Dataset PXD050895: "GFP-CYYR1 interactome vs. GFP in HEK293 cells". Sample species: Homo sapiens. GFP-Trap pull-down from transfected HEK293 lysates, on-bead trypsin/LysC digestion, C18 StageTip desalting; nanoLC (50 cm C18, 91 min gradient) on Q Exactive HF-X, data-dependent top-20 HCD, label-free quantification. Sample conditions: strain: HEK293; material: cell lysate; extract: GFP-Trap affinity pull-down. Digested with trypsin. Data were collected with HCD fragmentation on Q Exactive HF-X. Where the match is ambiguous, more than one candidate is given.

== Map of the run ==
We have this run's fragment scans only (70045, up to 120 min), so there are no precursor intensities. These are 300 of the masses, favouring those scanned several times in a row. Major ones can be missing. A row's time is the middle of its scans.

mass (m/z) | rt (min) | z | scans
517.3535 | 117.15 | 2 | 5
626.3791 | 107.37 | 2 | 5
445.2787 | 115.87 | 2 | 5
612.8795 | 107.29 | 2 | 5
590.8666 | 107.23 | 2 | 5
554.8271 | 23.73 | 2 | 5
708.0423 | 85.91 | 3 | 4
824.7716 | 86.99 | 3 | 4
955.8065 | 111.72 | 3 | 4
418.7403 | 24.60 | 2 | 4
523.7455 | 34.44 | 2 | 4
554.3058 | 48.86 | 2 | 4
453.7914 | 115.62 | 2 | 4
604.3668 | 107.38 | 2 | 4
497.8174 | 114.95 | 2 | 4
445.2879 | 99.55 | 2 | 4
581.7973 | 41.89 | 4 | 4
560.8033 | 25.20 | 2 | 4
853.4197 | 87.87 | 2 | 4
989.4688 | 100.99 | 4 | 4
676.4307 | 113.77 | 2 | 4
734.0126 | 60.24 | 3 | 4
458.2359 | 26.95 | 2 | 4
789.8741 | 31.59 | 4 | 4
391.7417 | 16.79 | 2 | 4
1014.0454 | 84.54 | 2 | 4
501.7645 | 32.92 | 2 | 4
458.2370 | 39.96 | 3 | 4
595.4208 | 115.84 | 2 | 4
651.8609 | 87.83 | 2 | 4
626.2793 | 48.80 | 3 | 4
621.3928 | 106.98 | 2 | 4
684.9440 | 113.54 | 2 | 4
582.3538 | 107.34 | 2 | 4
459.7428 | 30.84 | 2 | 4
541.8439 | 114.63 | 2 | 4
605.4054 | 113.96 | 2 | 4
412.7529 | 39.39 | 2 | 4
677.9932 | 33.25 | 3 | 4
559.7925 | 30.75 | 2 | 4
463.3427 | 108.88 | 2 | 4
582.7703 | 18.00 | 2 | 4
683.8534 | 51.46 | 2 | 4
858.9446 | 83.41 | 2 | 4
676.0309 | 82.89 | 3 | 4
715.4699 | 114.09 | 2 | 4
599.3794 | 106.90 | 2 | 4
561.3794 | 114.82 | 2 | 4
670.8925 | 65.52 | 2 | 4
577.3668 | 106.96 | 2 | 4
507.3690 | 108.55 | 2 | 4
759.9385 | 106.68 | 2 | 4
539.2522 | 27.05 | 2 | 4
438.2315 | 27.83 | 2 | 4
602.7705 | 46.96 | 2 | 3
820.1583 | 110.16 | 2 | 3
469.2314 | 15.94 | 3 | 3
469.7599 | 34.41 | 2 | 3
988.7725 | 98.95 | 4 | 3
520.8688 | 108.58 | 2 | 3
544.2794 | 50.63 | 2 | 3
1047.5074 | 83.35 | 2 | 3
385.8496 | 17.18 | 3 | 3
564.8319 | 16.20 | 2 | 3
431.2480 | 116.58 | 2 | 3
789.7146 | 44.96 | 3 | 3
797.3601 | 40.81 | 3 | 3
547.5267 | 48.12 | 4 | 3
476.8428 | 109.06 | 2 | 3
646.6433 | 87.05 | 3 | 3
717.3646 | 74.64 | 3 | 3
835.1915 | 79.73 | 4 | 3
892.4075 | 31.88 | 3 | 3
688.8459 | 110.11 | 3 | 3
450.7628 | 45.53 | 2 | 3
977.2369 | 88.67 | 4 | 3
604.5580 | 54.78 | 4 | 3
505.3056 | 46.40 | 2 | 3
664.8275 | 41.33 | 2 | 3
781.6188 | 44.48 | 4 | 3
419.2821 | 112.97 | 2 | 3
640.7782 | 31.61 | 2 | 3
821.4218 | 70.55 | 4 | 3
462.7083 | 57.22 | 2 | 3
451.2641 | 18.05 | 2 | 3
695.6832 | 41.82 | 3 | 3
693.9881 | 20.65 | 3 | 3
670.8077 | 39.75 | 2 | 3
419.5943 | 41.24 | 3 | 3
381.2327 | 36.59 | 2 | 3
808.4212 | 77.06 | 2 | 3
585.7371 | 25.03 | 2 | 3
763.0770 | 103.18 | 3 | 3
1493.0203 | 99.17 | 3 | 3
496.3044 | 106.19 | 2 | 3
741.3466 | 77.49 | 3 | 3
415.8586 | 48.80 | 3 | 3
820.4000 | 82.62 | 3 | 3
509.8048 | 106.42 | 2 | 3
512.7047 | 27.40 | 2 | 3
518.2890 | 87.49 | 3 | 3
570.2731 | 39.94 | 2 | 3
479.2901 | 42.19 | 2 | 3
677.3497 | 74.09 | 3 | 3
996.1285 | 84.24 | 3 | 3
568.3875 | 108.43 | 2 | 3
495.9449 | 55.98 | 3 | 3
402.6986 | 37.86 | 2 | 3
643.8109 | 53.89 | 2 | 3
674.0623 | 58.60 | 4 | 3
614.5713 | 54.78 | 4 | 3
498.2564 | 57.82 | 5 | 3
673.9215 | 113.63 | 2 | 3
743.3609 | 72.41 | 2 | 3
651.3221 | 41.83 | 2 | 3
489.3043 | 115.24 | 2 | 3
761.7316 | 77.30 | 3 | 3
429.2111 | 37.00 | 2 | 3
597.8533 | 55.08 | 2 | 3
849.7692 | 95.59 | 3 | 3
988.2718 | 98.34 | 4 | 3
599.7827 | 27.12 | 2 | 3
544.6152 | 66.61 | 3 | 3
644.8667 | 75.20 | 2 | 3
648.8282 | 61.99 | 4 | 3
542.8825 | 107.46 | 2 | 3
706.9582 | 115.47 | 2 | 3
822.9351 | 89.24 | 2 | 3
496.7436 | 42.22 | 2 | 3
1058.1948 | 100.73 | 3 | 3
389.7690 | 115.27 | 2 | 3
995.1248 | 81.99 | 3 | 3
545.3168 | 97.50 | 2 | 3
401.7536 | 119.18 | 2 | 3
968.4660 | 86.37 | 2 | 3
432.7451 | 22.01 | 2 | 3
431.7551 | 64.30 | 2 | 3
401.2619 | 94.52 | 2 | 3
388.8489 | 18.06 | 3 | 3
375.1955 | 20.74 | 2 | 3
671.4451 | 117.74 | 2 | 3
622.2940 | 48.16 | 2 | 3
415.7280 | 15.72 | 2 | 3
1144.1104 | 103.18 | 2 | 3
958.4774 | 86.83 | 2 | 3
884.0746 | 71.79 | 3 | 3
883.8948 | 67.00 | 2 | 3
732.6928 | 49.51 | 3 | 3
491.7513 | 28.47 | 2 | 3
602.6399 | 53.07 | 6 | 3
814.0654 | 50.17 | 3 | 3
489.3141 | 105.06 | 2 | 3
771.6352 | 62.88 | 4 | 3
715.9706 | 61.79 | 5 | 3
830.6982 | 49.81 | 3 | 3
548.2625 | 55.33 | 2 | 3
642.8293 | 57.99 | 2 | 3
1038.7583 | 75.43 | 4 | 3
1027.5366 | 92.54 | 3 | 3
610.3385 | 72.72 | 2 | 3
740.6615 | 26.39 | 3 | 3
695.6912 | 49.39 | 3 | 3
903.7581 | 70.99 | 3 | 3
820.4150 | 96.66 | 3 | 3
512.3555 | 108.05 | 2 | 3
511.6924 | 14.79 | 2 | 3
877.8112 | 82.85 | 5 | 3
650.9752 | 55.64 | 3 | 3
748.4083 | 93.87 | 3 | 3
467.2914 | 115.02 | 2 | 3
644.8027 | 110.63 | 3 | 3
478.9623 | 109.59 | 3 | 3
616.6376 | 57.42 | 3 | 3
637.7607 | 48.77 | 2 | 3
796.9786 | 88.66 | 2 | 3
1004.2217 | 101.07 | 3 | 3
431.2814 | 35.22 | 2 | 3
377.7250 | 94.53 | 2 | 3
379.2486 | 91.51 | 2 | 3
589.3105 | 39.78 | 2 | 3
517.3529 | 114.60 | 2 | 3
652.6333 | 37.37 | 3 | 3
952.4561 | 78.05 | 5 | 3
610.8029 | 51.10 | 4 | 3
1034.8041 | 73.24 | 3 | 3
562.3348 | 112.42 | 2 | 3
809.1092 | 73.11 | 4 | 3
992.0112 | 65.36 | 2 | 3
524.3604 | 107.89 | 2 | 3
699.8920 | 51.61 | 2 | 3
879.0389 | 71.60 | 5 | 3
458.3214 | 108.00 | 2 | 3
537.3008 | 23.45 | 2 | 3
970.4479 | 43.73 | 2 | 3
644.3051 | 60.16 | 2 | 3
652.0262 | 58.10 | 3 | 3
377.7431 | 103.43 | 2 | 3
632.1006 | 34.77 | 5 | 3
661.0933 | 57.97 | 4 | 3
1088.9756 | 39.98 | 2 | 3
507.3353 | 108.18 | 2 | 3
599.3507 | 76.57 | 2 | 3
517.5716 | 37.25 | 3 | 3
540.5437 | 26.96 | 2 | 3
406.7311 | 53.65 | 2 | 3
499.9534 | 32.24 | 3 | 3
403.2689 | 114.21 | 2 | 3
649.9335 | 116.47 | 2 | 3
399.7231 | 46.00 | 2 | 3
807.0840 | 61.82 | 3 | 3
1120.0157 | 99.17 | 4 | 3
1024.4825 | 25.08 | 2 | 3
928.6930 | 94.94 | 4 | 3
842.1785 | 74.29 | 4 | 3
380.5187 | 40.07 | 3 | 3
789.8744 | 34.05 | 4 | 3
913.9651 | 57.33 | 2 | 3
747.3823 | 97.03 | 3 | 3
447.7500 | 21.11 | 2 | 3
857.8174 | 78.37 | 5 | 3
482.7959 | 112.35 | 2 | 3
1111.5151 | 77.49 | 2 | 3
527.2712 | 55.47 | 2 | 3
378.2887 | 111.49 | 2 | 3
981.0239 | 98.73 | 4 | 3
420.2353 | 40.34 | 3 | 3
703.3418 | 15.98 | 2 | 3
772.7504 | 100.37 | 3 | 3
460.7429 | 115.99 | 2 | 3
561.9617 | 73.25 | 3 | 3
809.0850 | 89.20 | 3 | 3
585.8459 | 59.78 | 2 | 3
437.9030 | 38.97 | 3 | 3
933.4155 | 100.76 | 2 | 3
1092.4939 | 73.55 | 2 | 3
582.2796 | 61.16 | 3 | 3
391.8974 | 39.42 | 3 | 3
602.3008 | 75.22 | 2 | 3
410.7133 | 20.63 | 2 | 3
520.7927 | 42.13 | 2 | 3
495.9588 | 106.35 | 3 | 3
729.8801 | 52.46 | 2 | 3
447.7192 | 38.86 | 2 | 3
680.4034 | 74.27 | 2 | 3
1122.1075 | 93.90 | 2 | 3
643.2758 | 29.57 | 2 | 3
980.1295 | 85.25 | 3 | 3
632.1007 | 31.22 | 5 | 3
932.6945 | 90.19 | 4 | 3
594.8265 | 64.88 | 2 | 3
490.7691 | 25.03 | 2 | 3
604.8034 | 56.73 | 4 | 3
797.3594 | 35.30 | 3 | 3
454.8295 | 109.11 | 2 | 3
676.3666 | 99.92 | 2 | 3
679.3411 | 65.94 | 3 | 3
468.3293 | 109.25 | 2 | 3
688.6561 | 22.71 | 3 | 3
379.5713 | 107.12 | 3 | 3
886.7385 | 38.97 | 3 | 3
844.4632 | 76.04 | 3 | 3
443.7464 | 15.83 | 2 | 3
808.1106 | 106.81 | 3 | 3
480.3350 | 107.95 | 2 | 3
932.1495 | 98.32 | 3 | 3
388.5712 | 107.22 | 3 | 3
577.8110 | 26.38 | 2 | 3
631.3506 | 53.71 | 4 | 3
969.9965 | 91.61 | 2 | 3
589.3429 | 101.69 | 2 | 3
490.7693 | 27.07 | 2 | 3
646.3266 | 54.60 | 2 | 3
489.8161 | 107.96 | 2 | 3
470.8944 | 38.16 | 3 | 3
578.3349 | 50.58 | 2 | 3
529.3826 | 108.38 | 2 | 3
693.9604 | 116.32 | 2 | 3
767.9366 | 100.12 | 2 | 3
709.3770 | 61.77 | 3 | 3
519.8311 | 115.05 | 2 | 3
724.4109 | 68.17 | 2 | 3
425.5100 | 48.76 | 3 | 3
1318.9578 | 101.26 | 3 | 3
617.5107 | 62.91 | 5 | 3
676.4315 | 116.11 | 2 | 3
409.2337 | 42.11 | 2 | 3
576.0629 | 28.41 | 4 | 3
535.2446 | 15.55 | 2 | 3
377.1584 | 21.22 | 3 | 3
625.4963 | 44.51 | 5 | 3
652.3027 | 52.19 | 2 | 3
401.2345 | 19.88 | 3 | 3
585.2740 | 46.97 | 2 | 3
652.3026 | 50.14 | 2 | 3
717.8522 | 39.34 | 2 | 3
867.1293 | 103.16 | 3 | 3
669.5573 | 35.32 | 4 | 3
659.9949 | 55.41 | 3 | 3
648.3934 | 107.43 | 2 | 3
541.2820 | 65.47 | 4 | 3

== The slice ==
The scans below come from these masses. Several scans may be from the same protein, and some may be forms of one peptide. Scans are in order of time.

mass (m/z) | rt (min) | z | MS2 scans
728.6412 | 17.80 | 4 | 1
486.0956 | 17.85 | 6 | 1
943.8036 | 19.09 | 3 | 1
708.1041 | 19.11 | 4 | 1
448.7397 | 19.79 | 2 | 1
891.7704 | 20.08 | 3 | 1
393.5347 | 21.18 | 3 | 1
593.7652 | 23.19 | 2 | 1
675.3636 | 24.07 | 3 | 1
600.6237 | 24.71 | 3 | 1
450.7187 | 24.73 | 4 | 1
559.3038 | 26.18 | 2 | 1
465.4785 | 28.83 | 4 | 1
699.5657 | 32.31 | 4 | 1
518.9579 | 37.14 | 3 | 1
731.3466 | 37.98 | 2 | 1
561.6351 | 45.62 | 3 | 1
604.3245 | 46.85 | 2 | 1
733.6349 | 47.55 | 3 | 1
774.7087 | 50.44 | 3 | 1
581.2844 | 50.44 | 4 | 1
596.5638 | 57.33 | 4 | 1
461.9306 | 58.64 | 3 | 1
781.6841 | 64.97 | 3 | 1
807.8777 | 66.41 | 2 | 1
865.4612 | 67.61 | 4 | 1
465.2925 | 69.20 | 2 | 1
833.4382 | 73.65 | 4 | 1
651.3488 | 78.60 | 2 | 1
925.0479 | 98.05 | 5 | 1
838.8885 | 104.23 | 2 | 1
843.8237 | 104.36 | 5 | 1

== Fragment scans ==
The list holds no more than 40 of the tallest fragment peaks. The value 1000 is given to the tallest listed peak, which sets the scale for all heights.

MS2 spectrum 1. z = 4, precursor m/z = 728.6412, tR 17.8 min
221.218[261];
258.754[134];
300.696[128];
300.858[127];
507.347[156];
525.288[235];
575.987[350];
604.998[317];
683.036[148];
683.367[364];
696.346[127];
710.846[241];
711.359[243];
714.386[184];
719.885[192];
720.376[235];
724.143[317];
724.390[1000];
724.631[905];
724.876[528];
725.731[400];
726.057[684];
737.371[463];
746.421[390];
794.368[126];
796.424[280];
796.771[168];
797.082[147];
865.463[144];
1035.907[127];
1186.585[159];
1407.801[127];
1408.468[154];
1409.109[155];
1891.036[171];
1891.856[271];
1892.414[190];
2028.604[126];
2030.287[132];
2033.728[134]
Proposed sequence: REERPENKKPVKPHSSFKPDNHVR
Confidence: good, 90%
Other possibilities: nothing close
Marked peaks: 525.288: y4, 737.371: y6, 865.463: y7, 1186.585: y10, 746.421: b12²⁺, 575.987: b14³⁺, 604.998: b15³⁺, 683.036: b17³⁺, 725.731: b18³⁺, 796.424: b20³⁺, 724.143: precursor-H2O⁴⁺, 724.390: precursor-H2O⁴⁺+i

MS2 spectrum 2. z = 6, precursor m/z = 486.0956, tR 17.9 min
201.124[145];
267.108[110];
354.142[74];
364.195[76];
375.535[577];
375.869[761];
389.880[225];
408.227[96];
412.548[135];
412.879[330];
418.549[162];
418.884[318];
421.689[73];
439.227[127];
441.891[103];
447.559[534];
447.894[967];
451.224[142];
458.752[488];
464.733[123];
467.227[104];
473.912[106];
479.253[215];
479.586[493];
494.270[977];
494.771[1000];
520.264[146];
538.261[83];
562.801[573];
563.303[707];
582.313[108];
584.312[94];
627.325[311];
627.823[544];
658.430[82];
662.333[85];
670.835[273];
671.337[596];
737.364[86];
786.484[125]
Proposed sequence: REERPENKKPVKPHSSFKPDNHVR
Confidence: tentative, 60%
Other possibilities: nothing close
Marked peaks: 737.364: y6, 662.333: y11²⁺, 441.891: y11³⁺, 582.313: y15³⁺, 520.264: b8²⁺, 584.312: b9²⁺, 389.880: b9³⁺

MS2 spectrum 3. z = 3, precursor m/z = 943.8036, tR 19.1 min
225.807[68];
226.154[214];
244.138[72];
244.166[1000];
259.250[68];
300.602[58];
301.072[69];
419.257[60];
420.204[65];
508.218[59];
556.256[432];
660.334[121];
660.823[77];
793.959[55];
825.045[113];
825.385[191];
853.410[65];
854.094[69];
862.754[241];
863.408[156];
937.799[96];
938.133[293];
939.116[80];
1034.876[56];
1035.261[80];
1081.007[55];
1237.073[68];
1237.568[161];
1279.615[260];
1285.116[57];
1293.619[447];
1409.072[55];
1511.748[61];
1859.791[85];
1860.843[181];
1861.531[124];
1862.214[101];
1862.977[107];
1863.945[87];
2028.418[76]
Proposed sequence: RSVSHGSNHTQKPDEQRSEPSAGIPK
Confidence: tentative, 60%
Other possibilities: nothing close
Marked peaks: 244.166: y2, 862.754: y24³⁺, 244.138: b2, 825.385: b8, 660.334: b12²⁺, 1081.007: b19²⁺, 1237.073: b23²⁺, 1293.619: b24²⁺, 226.154: y2-H2O, 1285.116: b24-NH3²⁺, 937.799: precursor-H2O³⁺, 938.133: precursor-NH3³⁺, 1237.568: b23²⁺+i

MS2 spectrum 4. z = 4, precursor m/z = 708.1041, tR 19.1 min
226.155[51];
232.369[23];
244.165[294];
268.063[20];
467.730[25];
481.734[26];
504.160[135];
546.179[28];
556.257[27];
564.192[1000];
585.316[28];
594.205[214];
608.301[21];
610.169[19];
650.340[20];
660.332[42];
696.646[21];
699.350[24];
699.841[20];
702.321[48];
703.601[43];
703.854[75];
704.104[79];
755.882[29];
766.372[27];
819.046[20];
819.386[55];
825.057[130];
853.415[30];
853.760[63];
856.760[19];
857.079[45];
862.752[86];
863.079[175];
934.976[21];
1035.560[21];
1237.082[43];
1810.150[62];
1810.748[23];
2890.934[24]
Proposed sequence: RSVSHGSNHTQKPDEQRSEPSAGIPK
Confidence: tentative, 60%
Other possibilities: nothing close
Marked peaks: 244.165: y2, 585.316: y11²⁺, 755.882: y14²⁺, 481.734: b9²⁺, 660.332: b12²⁺, 766.372: b14²⁺, 1237.082: b23²⁺, 825.057: b23³⁺, 862.752: b24³⁺, 226.155: y2-H2O, 703.601: precursor-H2O⁴⁺, 703.854: precursor-NH3⁴⁺, 704.104: precursor-NH3⁴⁺+i, 863.079: b24³⁺+i

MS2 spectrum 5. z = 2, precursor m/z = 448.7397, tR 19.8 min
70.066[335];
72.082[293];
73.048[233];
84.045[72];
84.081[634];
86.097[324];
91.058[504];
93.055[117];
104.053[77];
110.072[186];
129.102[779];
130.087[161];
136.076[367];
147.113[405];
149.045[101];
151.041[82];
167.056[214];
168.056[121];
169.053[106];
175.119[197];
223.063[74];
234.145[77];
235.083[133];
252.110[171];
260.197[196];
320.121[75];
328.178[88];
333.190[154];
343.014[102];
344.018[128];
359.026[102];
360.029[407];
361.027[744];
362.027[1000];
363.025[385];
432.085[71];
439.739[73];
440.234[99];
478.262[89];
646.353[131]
Proposed sequence: KYSEELK
Confidence: speculative, 25%
Other possibilities: KTYEDLK - speculative, 15%; KTYEDIK - speculative, 15%
Marked peaks, assuming the first: 147.113: y1, 260.197: y2, 129.102: y1-H2O, 130.087: y1-NH3, 439.739: precursor-H2O²⁺, 440.234: precursor-NH3²⁺, 84.045: imm. E-H2O, 84.081: imm. K-NH3, 86.097: imm. L/I, 136.076: imm. Y

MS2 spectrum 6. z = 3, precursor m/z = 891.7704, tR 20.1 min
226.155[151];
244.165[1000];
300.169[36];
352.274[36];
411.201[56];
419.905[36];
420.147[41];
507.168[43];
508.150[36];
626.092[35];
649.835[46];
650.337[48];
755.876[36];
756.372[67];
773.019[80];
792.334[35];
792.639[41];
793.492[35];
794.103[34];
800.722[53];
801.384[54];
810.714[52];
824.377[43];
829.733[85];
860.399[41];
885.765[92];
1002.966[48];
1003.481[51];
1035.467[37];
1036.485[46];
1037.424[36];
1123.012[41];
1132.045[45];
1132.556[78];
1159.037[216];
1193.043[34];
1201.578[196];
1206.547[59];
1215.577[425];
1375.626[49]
Proposed sequence: SVSHGSNHTQKPDEQRSEPSAGIPK
Confidence: good, 90%
Other possibilities: nothing close
Marked peaks: 244.165: y2, 649.835: y12²⁺, 755.876: y14²⁺, 1132.045: y21²⁺, 800.722: y22³⁺, 829.733: y23³⁺, 411.201: b4, 1035.467: b10, 1375.626: b13, 1002.966: b18²⁺, 1159.037: b22²⁺, 1215.577: b23²⁺, 226.155: y2-H2O, 1206.547: b23-H2O²⁺, 885.765: precursor-H2O³⁺, 650.337: y12²⁺+i, 1132.556: y21²⁺+i

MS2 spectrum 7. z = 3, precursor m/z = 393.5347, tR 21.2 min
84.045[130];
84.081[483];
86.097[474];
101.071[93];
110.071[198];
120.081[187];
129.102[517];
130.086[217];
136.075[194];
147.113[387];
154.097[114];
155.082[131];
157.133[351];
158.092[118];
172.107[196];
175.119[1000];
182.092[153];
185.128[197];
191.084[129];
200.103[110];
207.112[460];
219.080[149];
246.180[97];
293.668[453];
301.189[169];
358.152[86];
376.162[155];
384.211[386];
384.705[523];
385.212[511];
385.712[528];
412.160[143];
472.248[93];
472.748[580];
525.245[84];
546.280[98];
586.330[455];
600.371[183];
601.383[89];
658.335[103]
Proposed sequence: SFSSQRPVDR
Confidence: fair, 70%
Other possibilities: nothing close
Marked peaks: 175.119: y1, 385.712: y6²⁺, 472.748: y8²⁺, 546.280: y9²⁺, 158.092: y1-NH3, 207.112: a2, 84.045: imm. Q-NH3, 101.071: imm. Q, 120.081: imm. F

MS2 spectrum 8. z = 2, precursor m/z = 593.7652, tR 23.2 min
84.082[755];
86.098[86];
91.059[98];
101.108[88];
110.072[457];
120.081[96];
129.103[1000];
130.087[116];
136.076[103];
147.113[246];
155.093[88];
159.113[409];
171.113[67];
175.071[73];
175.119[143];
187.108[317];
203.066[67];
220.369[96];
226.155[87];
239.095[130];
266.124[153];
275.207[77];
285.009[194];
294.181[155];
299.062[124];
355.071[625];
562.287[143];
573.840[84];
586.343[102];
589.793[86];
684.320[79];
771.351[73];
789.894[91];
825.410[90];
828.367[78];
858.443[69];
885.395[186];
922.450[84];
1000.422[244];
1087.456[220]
Proposed sequence: VSDGGSSSTDFK
Confidence: firm, 99%
Other possibilities: nothing close
Marked peaks: 147.113: y1, 294.181: y2, 684.320: y6, 771.351: y7, 828.367: y8, 885.395: y9, 1000.422: y10, 1087.456: y11, 187.108: b2, 129.103: y1-H2O, 130.087: y1-NH3, 159.113: a2, 84.082: imm. K-NH3, 101.108: imm. K, 120.081: imm. F

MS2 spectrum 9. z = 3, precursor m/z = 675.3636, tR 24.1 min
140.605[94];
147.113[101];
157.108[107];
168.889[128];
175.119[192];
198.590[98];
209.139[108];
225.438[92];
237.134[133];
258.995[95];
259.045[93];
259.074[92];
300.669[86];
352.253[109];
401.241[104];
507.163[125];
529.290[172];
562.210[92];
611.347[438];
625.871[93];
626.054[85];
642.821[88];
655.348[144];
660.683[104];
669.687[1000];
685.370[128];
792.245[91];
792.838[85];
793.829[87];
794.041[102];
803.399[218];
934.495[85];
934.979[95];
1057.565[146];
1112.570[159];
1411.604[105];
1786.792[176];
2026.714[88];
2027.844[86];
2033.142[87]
Proposed sequence: REFIQEPAKNRPGPQTR
Confidence: good, 90%
Other possibilities: nothing close
Marked peaks: 175.119: y1, 655.348: y6, 611.347: y11²⁺, 934.495: y16²⁺, 803.399: b6, 685.370: b11²⁺, 157.108: y1-H2O, 669.687: precursor-NH3³⁺

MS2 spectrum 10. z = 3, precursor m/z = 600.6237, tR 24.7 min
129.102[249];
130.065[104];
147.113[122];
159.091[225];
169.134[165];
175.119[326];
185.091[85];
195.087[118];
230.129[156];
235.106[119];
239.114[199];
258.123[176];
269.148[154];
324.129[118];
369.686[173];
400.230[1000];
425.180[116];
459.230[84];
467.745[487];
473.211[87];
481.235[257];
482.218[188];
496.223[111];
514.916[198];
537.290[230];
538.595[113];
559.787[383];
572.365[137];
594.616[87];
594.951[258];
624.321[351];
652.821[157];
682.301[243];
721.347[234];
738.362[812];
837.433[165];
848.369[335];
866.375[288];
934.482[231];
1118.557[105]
Proposed sequence: WATHGEPSPVNSHPQR
Confidence: firm, 98%
Other possibilities: nothing close
Marked peaks: 175.119: y1, 400.230: y3, 537.290: y4, 269.148: y4²⁺, 624.321: y5, 738.362: y6, 369.686: y6²⁺, 837.433: y7, 934.482: y8, 467.745: y8²⁺, 1118.557: y10, 559.787: y10²⁺, 652.821: y12²⁺, 721.347: y13²⁺, 481.235: y13³⁺, 514.916: y14³⁺, 538.595: y15³⁺, 258.123: b2, 682.301: b6, 866.375: b8, 482.218: b9²⁺, 459.230: y8-NH3²⁺, 848.369: b8-H2O, 473.211: b9-H2O²⁺, 230.129: a2, 594.616: precursor-H2O³⁺, 594.951: precursor-NH3³⁺, 185.091: PS internal, 195.087: HG internal, 239.114: TH internal, 324.129: HGE internal, 425.180: THGE internal, 159.091: imm. W

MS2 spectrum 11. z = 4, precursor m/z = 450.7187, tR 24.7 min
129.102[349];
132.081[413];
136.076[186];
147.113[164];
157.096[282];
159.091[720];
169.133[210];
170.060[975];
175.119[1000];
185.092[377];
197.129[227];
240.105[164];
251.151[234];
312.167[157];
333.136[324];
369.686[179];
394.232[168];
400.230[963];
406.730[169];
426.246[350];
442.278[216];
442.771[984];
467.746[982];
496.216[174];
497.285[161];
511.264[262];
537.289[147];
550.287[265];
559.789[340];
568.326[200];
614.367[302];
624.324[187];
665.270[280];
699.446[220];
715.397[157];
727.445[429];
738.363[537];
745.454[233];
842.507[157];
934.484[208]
Same neutral mass as scan 10, at another charge and at about the same time. Shared peaks include scan 10's y3, y4, y5, y6, y6²⁺, y8, y8²⁺ and y10²⁺.
Proposed sequence: WATHGEPSPVNSHPQR
Confidence: firm, 99%
Other possibilities: nothing close
Marked peaks: 175.119: y1, 400.230: y3, 537.289: y4, 624.324: y5, 738.363: y6, 369.686: y6²⁺, 934.484: y8, 467.746: y8²⁺, 312.167: y8³⁺, 511.264: y9²⁺, 559.789: y10²⁺, 157.096: PS-CO internal, 169.133: PV-CO internal, 185.092: PS internal, 197.129: PV internal, 159.091: imm. W

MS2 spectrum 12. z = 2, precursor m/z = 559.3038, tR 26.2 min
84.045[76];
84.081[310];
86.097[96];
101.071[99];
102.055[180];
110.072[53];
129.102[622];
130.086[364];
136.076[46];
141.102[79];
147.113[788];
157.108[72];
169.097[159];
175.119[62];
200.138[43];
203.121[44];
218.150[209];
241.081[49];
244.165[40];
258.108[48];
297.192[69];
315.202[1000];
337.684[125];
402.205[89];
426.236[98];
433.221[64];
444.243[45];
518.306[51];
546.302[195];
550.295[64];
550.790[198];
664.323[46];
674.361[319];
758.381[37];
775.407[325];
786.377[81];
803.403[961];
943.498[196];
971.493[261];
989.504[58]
Proposed sequence: REFIQEPAK
Confidence: firm, 99%
Other possibilities: nothing close
Marked peaks: 147.113: y1, 218.150: y2, 315.202: y3, 444.243: y4, 433.221: b3, 546.302: b4, 674.361: b5, 337.684: b5²⁺, 803.403: b6, 402.205: b6²⁺, 971.493: b8, 129.102: y1-H2O, 130.086: y1-NH3, 200.138: y2-H2O, 297.192: y3-H2O, 426.236: y4-H2O, 786.377: b6-NH3, 518.306: a4, 775.407: a6, 943.498: a8, 550.295: precursor-H2O²⁺, 550.790: precursor-NH3²⁺, 141.102: PA-CO internal, 169.097: PA internal, 258.108: QE internal, 84.045: imm. E-H2O, 84.081: imm. K-NH3, 86.097: imm. L/I, 101.071: imm. Q, 102.055: imm. E

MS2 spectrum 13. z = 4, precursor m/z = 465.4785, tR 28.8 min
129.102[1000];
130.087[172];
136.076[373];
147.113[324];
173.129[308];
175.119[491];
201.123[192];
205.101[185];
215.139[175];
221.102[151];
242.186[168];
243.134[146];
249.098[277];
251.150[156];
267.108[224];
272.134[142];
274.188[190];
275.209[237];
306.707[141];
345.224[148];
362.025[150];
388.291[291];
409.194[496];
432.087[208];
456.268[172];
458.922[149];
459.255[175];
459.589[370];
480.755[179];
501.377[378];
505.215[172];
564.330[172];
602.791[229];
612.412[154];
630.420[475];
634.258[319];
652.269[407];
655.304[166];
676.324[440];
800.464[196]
Proposed sequence: RDHVFEDSYRELHR
Confidence: good, 90%
Other possibilities: nothing close
Marked peaks: 175.119: y1, 480.755: y7²⁺, 602.791: y9²⁺, 676.324: y10²⁺, 272.134: b2, 409.194: b3, 205.101: b3²⁺, 136.076: imm. Y

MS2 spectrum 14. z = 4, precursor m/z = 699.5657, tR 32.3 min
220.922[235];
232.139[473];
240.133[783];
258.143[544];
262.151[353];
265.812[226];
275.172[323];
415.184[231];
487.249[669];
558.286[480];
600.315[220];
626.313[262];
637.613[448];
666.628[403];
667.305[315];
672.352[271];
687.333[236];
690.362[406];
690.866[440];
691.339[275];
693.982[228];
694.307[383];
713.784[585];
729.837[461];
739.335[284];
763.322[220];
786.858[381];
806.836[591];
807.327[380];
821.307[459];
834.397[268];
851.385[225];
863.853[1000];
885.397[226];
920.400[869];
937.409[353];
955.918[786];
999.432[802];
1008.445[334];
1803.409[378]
Proposed sequence: SVEDVRPHHTDANNQSACFEAPDQK
Confidence: good, 90%
Other possibilities: nothing close
Marked peaks: 275.172: y2, 487.249: y4, 558.286: y5, 687.333: y6, 834.397: y7, 937.409: y8, 1008.445: y9, 729.837: b13²⁺, 786.858: b14²⁺, 258.143: y2-NH3, 885.397: b16-H2O²⁺

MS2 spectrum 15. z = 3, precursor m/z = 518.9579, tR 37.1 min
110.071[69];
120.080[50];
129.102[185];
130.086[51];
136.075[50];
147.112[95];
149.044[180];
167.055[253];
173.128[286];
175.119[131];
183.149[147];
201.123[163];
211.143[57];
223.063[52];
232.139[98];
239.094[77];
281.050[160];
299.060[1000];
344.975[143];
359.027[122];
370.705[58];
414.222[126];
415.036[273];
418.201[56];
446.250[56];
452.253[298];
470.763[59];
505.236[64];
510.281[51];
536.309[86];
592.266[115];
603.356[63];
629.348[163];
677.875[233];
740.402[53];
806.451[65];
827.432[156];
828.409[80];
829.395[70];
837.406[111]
Proposed sequence: LSPWIRPDSKVEK
Confidence: good, 90%
Other possibilities: nothing close
Marked peaks: 147.112: y1, 536.309: y9²⁺, 629.348: y10²⁺, 677.875: y11²⁺, 452.253: y11³⁺, 201.123: b2, 129.102: y1-H2O, 130.086: y1-NH3, 470.763: y8-H2O²⁺, 173.128: a2

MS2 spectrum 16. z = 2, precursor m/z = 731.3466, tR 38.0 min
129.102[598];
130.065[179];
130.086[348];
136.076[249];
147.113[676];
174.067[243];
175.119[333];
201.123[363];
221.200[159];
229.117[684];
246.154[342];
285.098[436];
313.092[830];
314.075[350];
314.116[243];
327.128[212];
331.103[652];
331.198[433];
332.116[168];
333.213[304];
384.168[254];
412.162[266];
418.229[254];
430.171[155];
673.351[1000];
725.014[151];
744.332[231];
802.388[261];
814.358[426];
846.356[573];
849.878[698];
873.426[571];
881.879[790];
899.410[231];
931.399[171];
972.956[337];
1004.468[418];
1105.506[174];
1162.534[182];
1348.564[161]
Proposed sequence: IDAGTMAEPSASPSK
Confidence: firm, 99%
Other possibilities: nothing close
Marked peaks: 147.113: y1, 331.198: y3, 418.229: y4, 673.351: y7, 802.388: y8, 873.426: y9, 1004.468: y10, 1105.506: y11, 1162.534: y12, 229.117: b2, 129.102: y1-H2O, 130.086: y1-NH3, 201.123: a2

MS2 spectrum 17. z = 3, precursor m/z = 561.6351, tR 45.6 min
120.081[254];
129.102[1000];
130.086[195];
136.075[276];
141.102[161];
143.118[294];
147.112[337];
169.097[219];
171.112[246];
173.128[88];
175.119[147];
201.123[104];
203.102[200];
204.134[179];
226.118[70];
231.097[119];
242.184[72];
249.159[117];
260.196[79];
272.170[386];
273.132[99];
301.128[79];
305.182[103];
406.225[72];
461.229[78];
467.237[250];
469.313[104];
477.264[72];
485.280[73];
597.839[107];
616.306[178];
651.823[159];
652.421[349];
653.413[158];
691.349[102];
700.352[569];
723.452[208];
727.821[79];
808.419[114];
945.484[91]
Proposed sequence: GLIPAGTQHSMIATTGK
Confidence: firm, 99%
Other possibilities: nothing close
Marked peaks: 147.112: y1, 204.134: y2, 305.182: y3, 406.225: y4, 477.264: y5, 808.419: y8, 945.484: y9, 616.306: y12²⁺, 651.823: y13²⁺, 700.352: y14²⁺, 467.237: y14³⁺, 171.112: b2, 129.102: y1-H2O, 130.086: y1-NH3, 691.349: y14-H2O²⁺, 143.118: a2, 226.118: PAG internal

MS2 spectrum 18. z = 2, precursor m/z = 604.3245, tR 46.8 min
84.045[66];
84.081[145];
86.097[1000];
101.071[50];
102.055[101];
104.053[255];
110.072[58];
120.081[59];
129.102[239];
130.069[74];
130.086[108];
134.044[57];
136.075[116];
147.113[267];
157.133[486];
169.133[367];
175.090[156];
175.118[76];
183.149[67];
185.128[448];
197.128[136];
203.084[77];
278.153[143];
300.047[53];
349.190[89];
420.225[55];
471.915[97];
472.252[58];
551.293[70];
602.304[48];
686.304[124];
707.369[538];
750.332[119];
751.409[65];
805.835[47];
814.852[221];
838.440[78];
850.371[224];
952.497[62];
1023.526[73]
Proposed sequence: LAANSSLFTQR
Confidence: firm, 99%
Other possibilities: nothing close
Marked peaks: 175.118: y1, 551.293: y4, 751.409: y6, 838.440: y7, 1023.526: y9, 185.128: b2, 157.133: a2, 84.045: imm. Q-NH3, 86.097: imm. L/I, 101.071: imm. Q, 120.081: imm. F

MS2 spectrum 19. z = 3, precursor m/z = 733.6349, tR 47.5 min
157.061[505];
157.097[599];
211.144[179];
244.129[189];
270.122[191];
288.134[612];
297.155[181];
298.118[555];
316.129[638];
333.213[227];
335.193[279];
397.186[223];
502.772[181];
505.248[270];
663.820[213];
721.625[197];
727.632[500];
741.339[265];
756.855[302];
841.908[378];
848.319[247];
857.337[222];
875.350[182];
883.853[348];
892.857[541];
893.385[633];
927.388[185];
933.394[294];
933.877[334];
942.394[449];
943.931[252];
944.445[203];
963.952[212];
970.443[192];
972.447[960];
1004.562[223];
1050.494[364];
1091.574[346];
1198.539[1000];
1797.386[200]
Proposed sequence: unknown

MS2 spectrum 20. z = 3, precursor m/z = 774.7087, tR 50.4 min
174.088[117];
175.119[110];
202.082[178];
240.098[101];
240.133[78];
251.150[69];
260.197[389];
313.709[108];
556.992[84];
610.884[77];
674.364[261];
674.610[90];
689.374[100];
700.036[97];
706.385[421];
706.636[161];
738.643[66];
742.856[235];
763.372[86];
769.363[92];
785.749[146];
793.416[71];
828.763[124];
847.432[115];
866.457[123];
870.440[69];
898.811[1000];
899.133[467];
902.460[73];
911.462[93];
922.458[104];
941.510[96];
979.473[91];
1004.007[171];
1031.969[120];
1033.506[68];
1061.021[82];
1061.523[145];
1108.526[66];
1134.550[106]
Proposed sequence: NSNGQELEKTLEESKEMDIK
Confidence: good, 90%
Other possibilities: nothing close
Marked peaks: 260.197: y2, 979.473: y8, 1108.526: y9, 911.462: y15²⁺, 1004.007: y17²⁺, 1061.021: y18²⁺, 202.082: b2, 1031.969: b18²⁺, 902.460: y15-H2O²⁺, 174.088: a2, 1061.523: y18²⁺+i

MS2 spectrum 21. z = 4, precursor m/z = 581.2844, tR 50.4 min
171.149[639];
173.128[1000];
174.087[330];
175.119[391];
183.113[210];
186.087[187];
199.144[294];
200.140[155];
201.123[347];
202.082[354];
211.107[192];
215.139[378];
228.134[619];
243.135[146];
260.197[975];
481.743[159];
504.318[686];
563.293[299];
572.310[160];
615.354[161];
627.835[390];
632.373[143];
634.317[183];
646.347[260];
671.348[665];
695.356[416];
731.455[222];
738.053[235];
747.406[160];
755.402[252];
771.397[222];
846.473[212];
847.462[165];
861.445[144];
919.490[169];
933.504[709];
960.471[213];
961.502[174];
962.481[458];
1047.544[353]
Proposed sequence: NSNGQELEKTLEESKEMDIK
Confidence: tentative, 60%
Other possibilities: nothing close
Marked peaks: 260.197: y2, 202.082: b2, 174.087: a2
Apparently also in the isolation window: INSDVQPFIK, charge 2, m/z 580.82; its peaks: 228.134: b2, 504.318: y4, 632.373: y5, 846.473: y7, 933.504: y8, 1047.544: y9

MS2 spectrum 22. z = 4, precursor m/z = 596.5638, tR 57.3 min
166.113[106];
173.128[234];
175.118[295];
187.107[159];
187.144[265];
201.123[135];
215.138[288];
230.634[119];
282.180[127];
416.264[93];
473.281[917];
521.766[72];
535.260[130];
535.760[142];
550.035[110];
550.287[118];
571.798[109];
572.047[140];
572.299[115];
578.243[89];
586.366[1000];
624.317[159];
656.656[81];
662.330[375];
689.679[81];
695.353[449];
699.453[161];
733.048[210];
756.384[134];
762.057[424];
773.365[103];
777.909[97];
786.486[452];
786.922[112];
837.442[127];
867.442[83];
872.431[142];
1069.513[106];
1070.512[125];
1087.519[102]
Proposed sequence: VSIVNHLEFLRDEELEERR
Confidence: firm, 99%
Other possibilities: nothing close
Marked peaks: 175.118: y1, 166.113: y2²⁺, 230.634: y3²⁺, 867.442: y13²⁺, 624.317: y14³⁺, 662.330: y15³⁺, 695.353: y16³⁺, 521.766: y16⁴⁺, 733.048: y17³⁺, 550.035: y17⁴⁺, 762.057: y18³⁺, 571.798: y18⁴⁺, 187.107: b2, 282.180: b3-H2O, 550.287: y17⁴⁺+i, 572.047: y18⁴⁺+i, 572.299: y18⁴⁺+2i

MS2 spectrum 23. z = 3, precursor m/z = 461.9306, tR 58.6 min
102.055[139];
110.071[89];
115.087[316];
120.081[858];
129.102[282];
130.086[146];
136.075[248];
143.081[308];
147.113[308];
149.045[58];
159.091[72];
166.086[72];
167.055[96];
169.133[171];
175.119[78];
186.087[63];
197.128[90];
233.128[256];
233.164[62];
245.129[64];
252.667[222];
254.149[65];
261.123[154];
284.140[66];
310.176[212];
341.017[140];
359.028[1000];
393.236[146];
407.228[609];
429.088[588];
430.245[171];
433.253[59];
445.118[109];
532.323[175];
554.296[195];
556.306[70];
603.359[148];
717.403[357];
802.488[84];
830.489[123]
Proposed sequence: LRYVANLFPYK
Confidence: tentative, 50%
Other possibilities: LRYVANIFPYK - tentative, 50%
Marked peaks, assuming the first: 147.113: y1, 310.176: y2, 407.228: y3, 554.296: y4, 433.253: b3, 532.323: b4, 603.359: b5, 717.403: b6, 830.489: b7, 129.102: y1-H2O, 130.086: y1-NH3, 802.488: a7, 186.087: AN internal, 233.128: PY-CO internal, 245.129: FP internal, 261.123: PY internal, 120.081: imm. F, 136.075: imm. Y

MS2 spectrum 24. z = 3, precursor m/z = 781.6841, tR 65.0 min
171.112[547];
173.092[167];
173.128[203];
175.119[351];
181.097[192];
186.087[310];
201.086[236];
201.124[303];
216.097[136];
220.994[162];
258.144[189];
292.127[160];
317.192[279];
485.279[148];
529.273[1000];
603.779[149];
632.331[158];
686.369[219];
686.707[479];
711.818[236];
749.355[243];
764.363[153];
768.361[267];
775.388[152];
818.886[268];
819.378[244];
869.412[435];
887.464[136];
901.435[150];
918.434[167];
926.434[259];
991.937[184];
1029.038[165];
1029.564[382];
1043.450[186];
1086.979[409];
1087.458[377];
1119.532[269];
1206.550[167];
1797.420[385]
Proposed sequence: GISCMNTTLSESPFKCDPDAAR
Confidence: firm, 99%
Other possibilities: nothing close
Marked peaks: 175.119: y1, 317.192: y3, 529.273: y5, 1119.532: y10, 1206.550: y11, 603.779: y11²⁺, 711.818: y13²⁺, 768.361: y14²⁺, 818.886: y15²⁺, 869.412: y16²⁺, 926.434: y17²⁺, 991.937: y18²⁺, 1043.450: y19²⁺, 1086.979: y20²⁺, 171.112: b2, 258.144: b3, 173.128: IS-CO internal, 201.124: IS internal, 216.097: NT internal

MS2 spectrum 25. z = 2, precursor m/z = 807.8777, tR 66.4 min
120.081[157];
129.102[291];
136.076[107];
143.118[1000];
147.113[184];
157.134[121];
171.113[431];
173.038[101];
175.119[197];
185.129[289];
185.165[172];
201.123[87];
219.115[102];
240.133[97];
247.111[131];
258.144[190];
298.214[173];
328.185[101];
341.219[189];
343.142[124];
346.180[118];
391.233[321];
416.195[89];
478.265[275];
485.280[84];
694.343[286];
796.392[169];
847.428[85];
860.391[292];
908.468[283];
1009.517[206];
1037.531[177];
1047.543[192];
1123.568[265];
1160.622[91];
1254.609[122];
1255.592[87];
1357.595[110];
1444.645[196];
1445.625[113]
Compared with scan 24, the neutral mass is about 728.29 Da lighter. The peaks in common include that scan's b2 and b3. Shifted by that mass: that scan's y10 to 391.233 (y3 here), y11 to 478.265 (y4 here).
Proposed sequence: GISCMNTTLSESPFK
Confidence: firm, 99%
Other possibilities: nothing close
Marked peaks: 147.113: y1, 391.233: y3, 478.265: y4, 694.343: y6, 908.468: y8, 1009.517: y9, 1123.568: y10, 1254.609: y11, 1357.595: y12, 1444.645: y13, 171.113: b2, 258.144: b3, 129.102: y1-H2O, 240.133: b3-H2O, 343.142: b4-H2O, 143.118: a2, 201.123: IS internal, 120.081: imm. F

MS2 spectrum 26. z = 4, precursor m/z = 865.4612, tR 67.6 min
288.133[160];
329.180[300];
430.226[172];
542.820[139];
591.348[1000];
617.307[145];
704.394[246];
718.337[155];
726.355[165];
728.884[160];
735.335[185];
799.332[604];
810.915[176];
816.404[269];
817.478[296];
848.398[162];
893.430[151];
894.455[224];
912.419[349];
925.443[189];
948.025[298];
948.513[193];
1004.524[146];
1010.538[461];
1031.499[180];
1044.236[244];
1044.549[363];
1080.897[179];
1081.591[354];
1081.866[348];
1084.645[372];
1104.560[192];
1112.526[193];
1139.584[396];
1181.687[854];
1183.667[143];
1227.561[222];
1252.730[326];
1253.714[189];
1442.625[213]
Proposed sequence: SIQTPQSHGTLTAELWDNKVAPPAVLNDISKK
Confidence: good, 90%
Other possibilities: nothing close
Marked peaks: 704.394: y6, 817.478: y7, 1084.645: y10, 542.820: y10²⁺, 1181.687: y11, 591.348: y11²⁺, 1252.730: y12, 948.025: y17²⁺, 1010.538: y28³⁺, 1044.236: y29³⁺, 329.180: b3, 430.226: b4, 726.355: b14²⁺, 1139.584: b21²⁺, 617.307: b12-H2O²⁺

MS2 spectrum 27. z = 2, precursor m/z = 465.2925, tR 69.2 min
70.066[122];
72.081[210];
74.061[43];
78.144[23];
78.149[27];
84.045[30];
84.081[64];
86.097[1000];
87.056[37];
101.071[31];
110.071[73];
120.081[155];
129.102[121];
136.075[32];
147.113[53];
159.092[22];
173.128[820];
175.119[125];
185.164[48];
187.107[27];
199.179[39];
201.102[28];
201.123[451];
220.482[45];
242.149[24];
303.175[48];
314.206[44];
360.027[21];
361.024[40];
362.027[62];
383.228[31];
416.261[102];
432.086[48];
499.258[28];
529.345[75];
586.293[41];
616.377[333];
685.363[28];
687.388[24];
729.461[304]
Proposed sequence: SLLSILQR
Confidence: firm, 99%
Other possibilities: nothing close
Marked peaks: 175.119: y1, 303.175: y2, 416.261: y3, 529.345: y4, 616.377: y5, 729.461: y6, 201.123: b2, 314.206: b3, 383.228: b4-H2O, 173.128: a2, 242.149: LQ internal, 84.045: imm. Q-NH3, 86.097: imm. L/I, 101.071: imm. Q

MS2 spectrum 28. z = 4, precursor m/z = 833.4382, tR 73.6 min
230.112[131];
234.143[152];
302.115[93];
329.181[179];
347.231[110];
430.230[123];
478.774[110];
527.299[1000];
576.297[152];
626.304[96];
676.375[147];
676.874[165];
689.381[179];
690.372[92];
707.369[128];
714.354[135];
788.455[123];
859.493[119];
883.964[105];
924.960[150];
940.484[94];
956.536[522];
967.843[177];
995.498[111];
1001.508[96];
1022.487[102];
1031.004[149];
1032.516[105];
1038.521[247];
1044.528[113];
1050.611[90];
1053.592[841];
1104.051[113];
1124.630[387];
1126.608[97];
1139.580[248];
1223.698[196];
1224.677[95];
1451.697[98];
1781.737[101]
Relative to scan 26, this peptide measures about 128.09 Da lighter. The peaks in common include that scan's b3, b4 and b21²⁺. Moved by the same mass, divided by the ion's charge: that scan's y6 to 576.297 (y5 here), y7 to 689.381 (y6 here), y10 to 956.536 (y9 here), y10²⁺ to 478.774 (y9²⁺ here), y11 to 1053.592 (y10 here).
Proposed sequence: SIQTPQSHGTLTAELWDNKVAPPAVLNDISK
Confidence: good, 90%
Other possibilities: nothing close
Marked peaks: 234.143: y2, 347.231: y3, 576.297: y5, 689.381: y6, 788.455: y7, 859.493: y8, 956.536: y9, 478.774: y9²⁺, 1053.592: y10, 527.299: y10²⁺, 1124.630: y11, 1223.698: y12, 883.964: y16²⁺, 967.843: y27³⁺, 1001.508: y28³⁺, 329.181: b3, 430.230: b4, 1451.697: b14, 1104.051: b20²⁺, 1139.580: b21²⁺, 995.498: b28³⁺, 924.960: b17-NH3²⁺, 230.112: QT internal, 302.115: WD internal

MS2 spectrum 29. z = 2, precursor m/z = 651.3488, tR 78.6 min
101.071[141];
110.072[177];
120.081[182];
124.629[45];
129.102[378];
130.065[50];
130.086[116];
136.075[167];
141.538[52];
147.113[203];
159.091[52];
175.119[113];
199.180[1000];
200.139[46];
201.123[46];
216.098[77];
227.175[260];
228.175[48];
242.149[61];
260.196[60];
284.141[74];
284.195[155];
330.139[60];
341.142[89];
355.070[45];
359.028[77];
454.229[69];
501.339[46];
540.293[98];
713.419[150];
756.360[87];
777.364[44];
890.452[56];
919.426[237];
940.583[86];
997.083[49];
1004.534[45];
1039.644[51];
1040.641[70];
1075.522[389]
Proposed sequence: LIGVYTDFAFR
Confidence: firm, 99%
Other possibilities: nothing close
Marked peaks: 175.119: y1, 540.293: y4, 756.360: y6, 919.426: y7, 1075.522: y9, 227.175: b2, 284.195: b3, 199.180: a2, 120.081: imm. F, 136.075: imm. Y

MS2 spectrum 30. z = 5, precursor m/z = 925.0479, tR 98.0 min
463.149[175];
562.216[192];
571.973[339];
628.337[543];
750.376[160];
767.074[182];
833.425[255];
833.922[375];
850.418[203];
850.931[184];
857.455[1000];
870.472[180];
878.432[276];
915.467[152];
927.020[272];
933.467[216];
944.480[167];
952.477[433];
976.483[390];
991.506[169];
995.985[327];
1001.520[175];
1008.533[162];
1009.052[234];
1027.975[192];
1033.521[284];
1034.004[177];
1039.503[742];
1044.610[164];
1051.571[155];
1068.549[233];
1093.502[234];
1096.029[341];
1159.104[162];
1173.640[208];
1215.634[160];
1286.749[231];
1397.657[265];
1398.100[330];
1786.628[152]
Proposed sequence: FERFDREDDLIIEFDNMFSSATDIPPSPGNIPTTHPLMVR isolated at M+1
Confidence: tentative, 60%
Other possibilities: nothing close
Marked peaks: 1051.571: y9, 857.455: y16²⁺, 571.973: y16³⁺, 1027.975: b16²⁺, 1093.502: b17²⁺

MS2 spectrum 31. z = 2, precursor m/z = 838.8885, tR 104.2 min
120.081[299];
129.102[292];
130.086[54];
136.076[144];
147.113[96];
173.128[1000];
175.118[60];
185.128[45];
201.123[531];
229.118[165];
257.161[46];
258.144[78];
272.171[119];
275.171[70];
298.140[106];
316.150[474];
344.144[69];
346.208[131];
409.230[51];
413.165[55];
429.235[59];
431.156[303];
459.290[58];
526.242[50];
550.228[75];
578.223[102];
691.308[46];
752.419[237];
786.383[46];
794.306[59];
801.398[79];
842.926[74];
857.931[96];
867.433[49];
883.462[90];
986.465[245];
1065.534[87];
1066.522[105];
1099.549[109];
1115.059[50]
Proposed sequence: (pyro)-QGFDFLCMPVFHPR
Confidence: firm, 99%
Other possibilities: nothing close
Marked peaks: 175.118: y1, 272.171: y2, 409.230: y3, 752.419: y6, 883.462: y7, 986.465: y8, 1099.549: y9, 431.156: b4, 578.223: b5, 691.308: b6, 550.228: a5, 120.081: imm. F

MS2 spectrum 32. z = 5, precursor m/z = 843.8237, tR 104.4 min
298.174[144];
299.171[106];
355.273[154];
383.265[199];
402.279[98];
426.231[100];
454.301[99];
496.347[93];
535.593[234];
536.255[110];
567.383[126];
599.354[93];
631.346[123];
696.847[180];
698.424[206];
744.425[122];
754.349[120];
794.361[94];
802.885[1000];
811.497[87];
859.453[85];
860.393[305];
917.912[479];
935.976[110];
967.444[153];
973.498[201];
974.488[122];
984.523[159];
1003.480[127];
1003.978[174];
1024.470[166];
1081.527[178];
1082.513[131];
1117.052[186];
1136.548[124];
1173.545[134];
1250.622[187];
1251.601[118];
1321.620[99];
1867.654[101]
Proposed sequence: VLGILAMIDEGETDWKVIAINVDDPDAANYNDINDVKR
Confidence: firm, 99%
Other possibilities: nothing close
Marked peaks: 402.279: y3, 631.346: y5, 744.425: y6, 859.453: y7, 973.498: y8, 1136.548: y9, 1250.622: y10, 1321.620: y11, 696.847: y12²⁺, 754.349: y13²⁺, 802.885: y14²⁺, 535.593: y14³⁺, 860.393: y15²⁺, 917.912: y16²⁺, 967.444: y17²⁺, 1024.470: y18²⁺, 383.265: b4, 496.347: b5, 567.383: b6, 698.424: b7, 811.497: b8, 935.976: b17²⁺, 794.361: y14-NH3²⁺, 299.171: AIN internal

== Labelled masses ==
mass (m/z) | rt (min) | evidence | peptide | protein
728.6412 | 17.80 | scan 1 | REERPENKKPVKPHSSFKPDNHVR | PRRC2C
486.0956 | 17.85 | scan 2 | REERPENKKPVKPHSSFKPDNHVR (uncertain) | PRRC2C, if the peptide is right
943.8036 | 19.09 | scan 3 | RSVSHGSNHTQKPDEQRSEPSAGIPK (uncertain) | PRRC2C, if the peptide is right
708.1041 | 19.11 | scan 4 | RSVSHGSNHTQKPDEQRSEPSAGIPK (uncertain) | PRRC2C, if the peptide is right
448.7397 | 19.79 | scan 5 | KYSEELK (only a guess) | -
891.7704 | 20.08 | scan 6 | SVSHGSNHTQKPDEQRSEPSAGIPK | PRRC2C
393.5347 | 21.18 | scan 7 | SFSSQRPVDR (uncertain) | PRRC2C, if the peptide is right
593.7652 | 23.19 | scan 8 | VSDGGSSSTDFK | HUWE1
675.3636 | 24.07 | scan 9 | REFIQEPAKNRPGPQTR | PRMT5
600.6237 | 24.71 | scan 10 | WATHGEPSPVNSHPQR | GFPT1
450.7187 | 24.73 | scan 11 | WATHGEPSPVNSHPQR | GFPT1
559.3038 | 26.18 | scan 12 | REFIQEPAK | PRMT5
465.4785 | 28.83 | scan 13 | RDHVFEDSYRELHR | HUWE1
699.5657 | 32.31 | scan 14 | SVEDVRPHHTDANNQSACFEAPDQK | PRRC2C
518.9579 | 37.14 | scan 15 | LSPWIRPDSKVEK | PRMT5
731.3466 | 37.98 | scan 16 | IDAGTMAEPSASPSK | C9orf40
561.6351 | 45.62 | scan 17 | GLIPAGTQHSMIATTGK | PRRC2C
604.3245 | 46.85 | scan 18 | LAANSSLFTQR | CIT
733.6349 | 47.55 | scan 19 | no label | -
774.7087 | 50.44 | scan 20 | NSNGQELEKTLEESKEMDIK | HUWE1
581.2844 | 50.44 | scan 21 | NSNGQELEKTLEESKEMDIK (uncertain) | HUWE1, if the peptide is right
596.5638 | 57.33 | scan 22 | VSIVNHLEFLRDEELEERR | HUWE1
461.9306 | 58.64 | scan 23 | LRYVANLFPYK (I or L uncertain) | PPA1 (or a close relative)
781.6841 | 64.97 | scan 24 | GISCMNTTLSESPFKCDPDAAR | PPA1
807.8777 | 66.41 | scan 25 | GISCMNTTLSESPFK | PPA1
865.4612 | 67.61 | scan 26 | SIQTPQSHGTLTAELWDNKVAPPAVLNDISKK | PRRC2C
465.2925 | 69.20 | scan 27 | SLLSILQR | HUWE1
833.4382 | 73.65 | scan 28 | SIQTPQSHGTLTAELWDNKVAPPAVLNDISK | PRRC2C
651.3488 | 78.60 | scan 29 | LIGVYTDFAFR | NOL9
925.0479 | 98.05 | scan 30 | FERFDREDDLIIEFDNMFSSATDIPPSPGNIPTTHPLMVR isolated at M+1 (uncertain) | HUWE1, if the peptide is right
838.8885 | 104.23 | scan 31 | (pyro)-QGFDFLCMPVFHPR | PRMT5
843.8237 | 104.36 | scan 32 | VLGILAMIDEGETDWKVIAINVDDPDAANYNDINDVKR | PPA1

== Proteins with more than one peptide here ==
- Scans 1, 6, 14, 17, 26 and 28: 6 peptides of Protein PRRC2C (PRRC2C, Q9Y520). These scans cover residues 878-902, 924-948, 1289-1312, 1977-2008 and 2638-2654 of its 2896 residues. Scans 2, 3, 4 and 7 may belong here too.
- Scans 8, 13, 20, 22 and 27: 5 peptides of E3 ubiquitin-protein ligase HUWE1 (HUWE1, Q7Z6Z7). These scans cover residues 1694-1713, 2672-2690, 3225-3232, 3559-3570 and 4023-4036 of its 4374 residues. Scans 21 and 30 may belong here too.
- Scans 9, 12, 15 and 31: 4 peptides of Protein arginine N-methyltransferase 5 (PRMT5, O14744). These scans cover residues 36-49, 52-68 and 86-98 of its 637 residues.
- Scans 23, 24, 25 and 32: 4 peptides of Inorganic pyrophosphatase (PPA1, Q15181). These scans cover residues 78-88, 140-177 and 239-260 of its 289 residues. 1 of the peptides could also come from a close relative.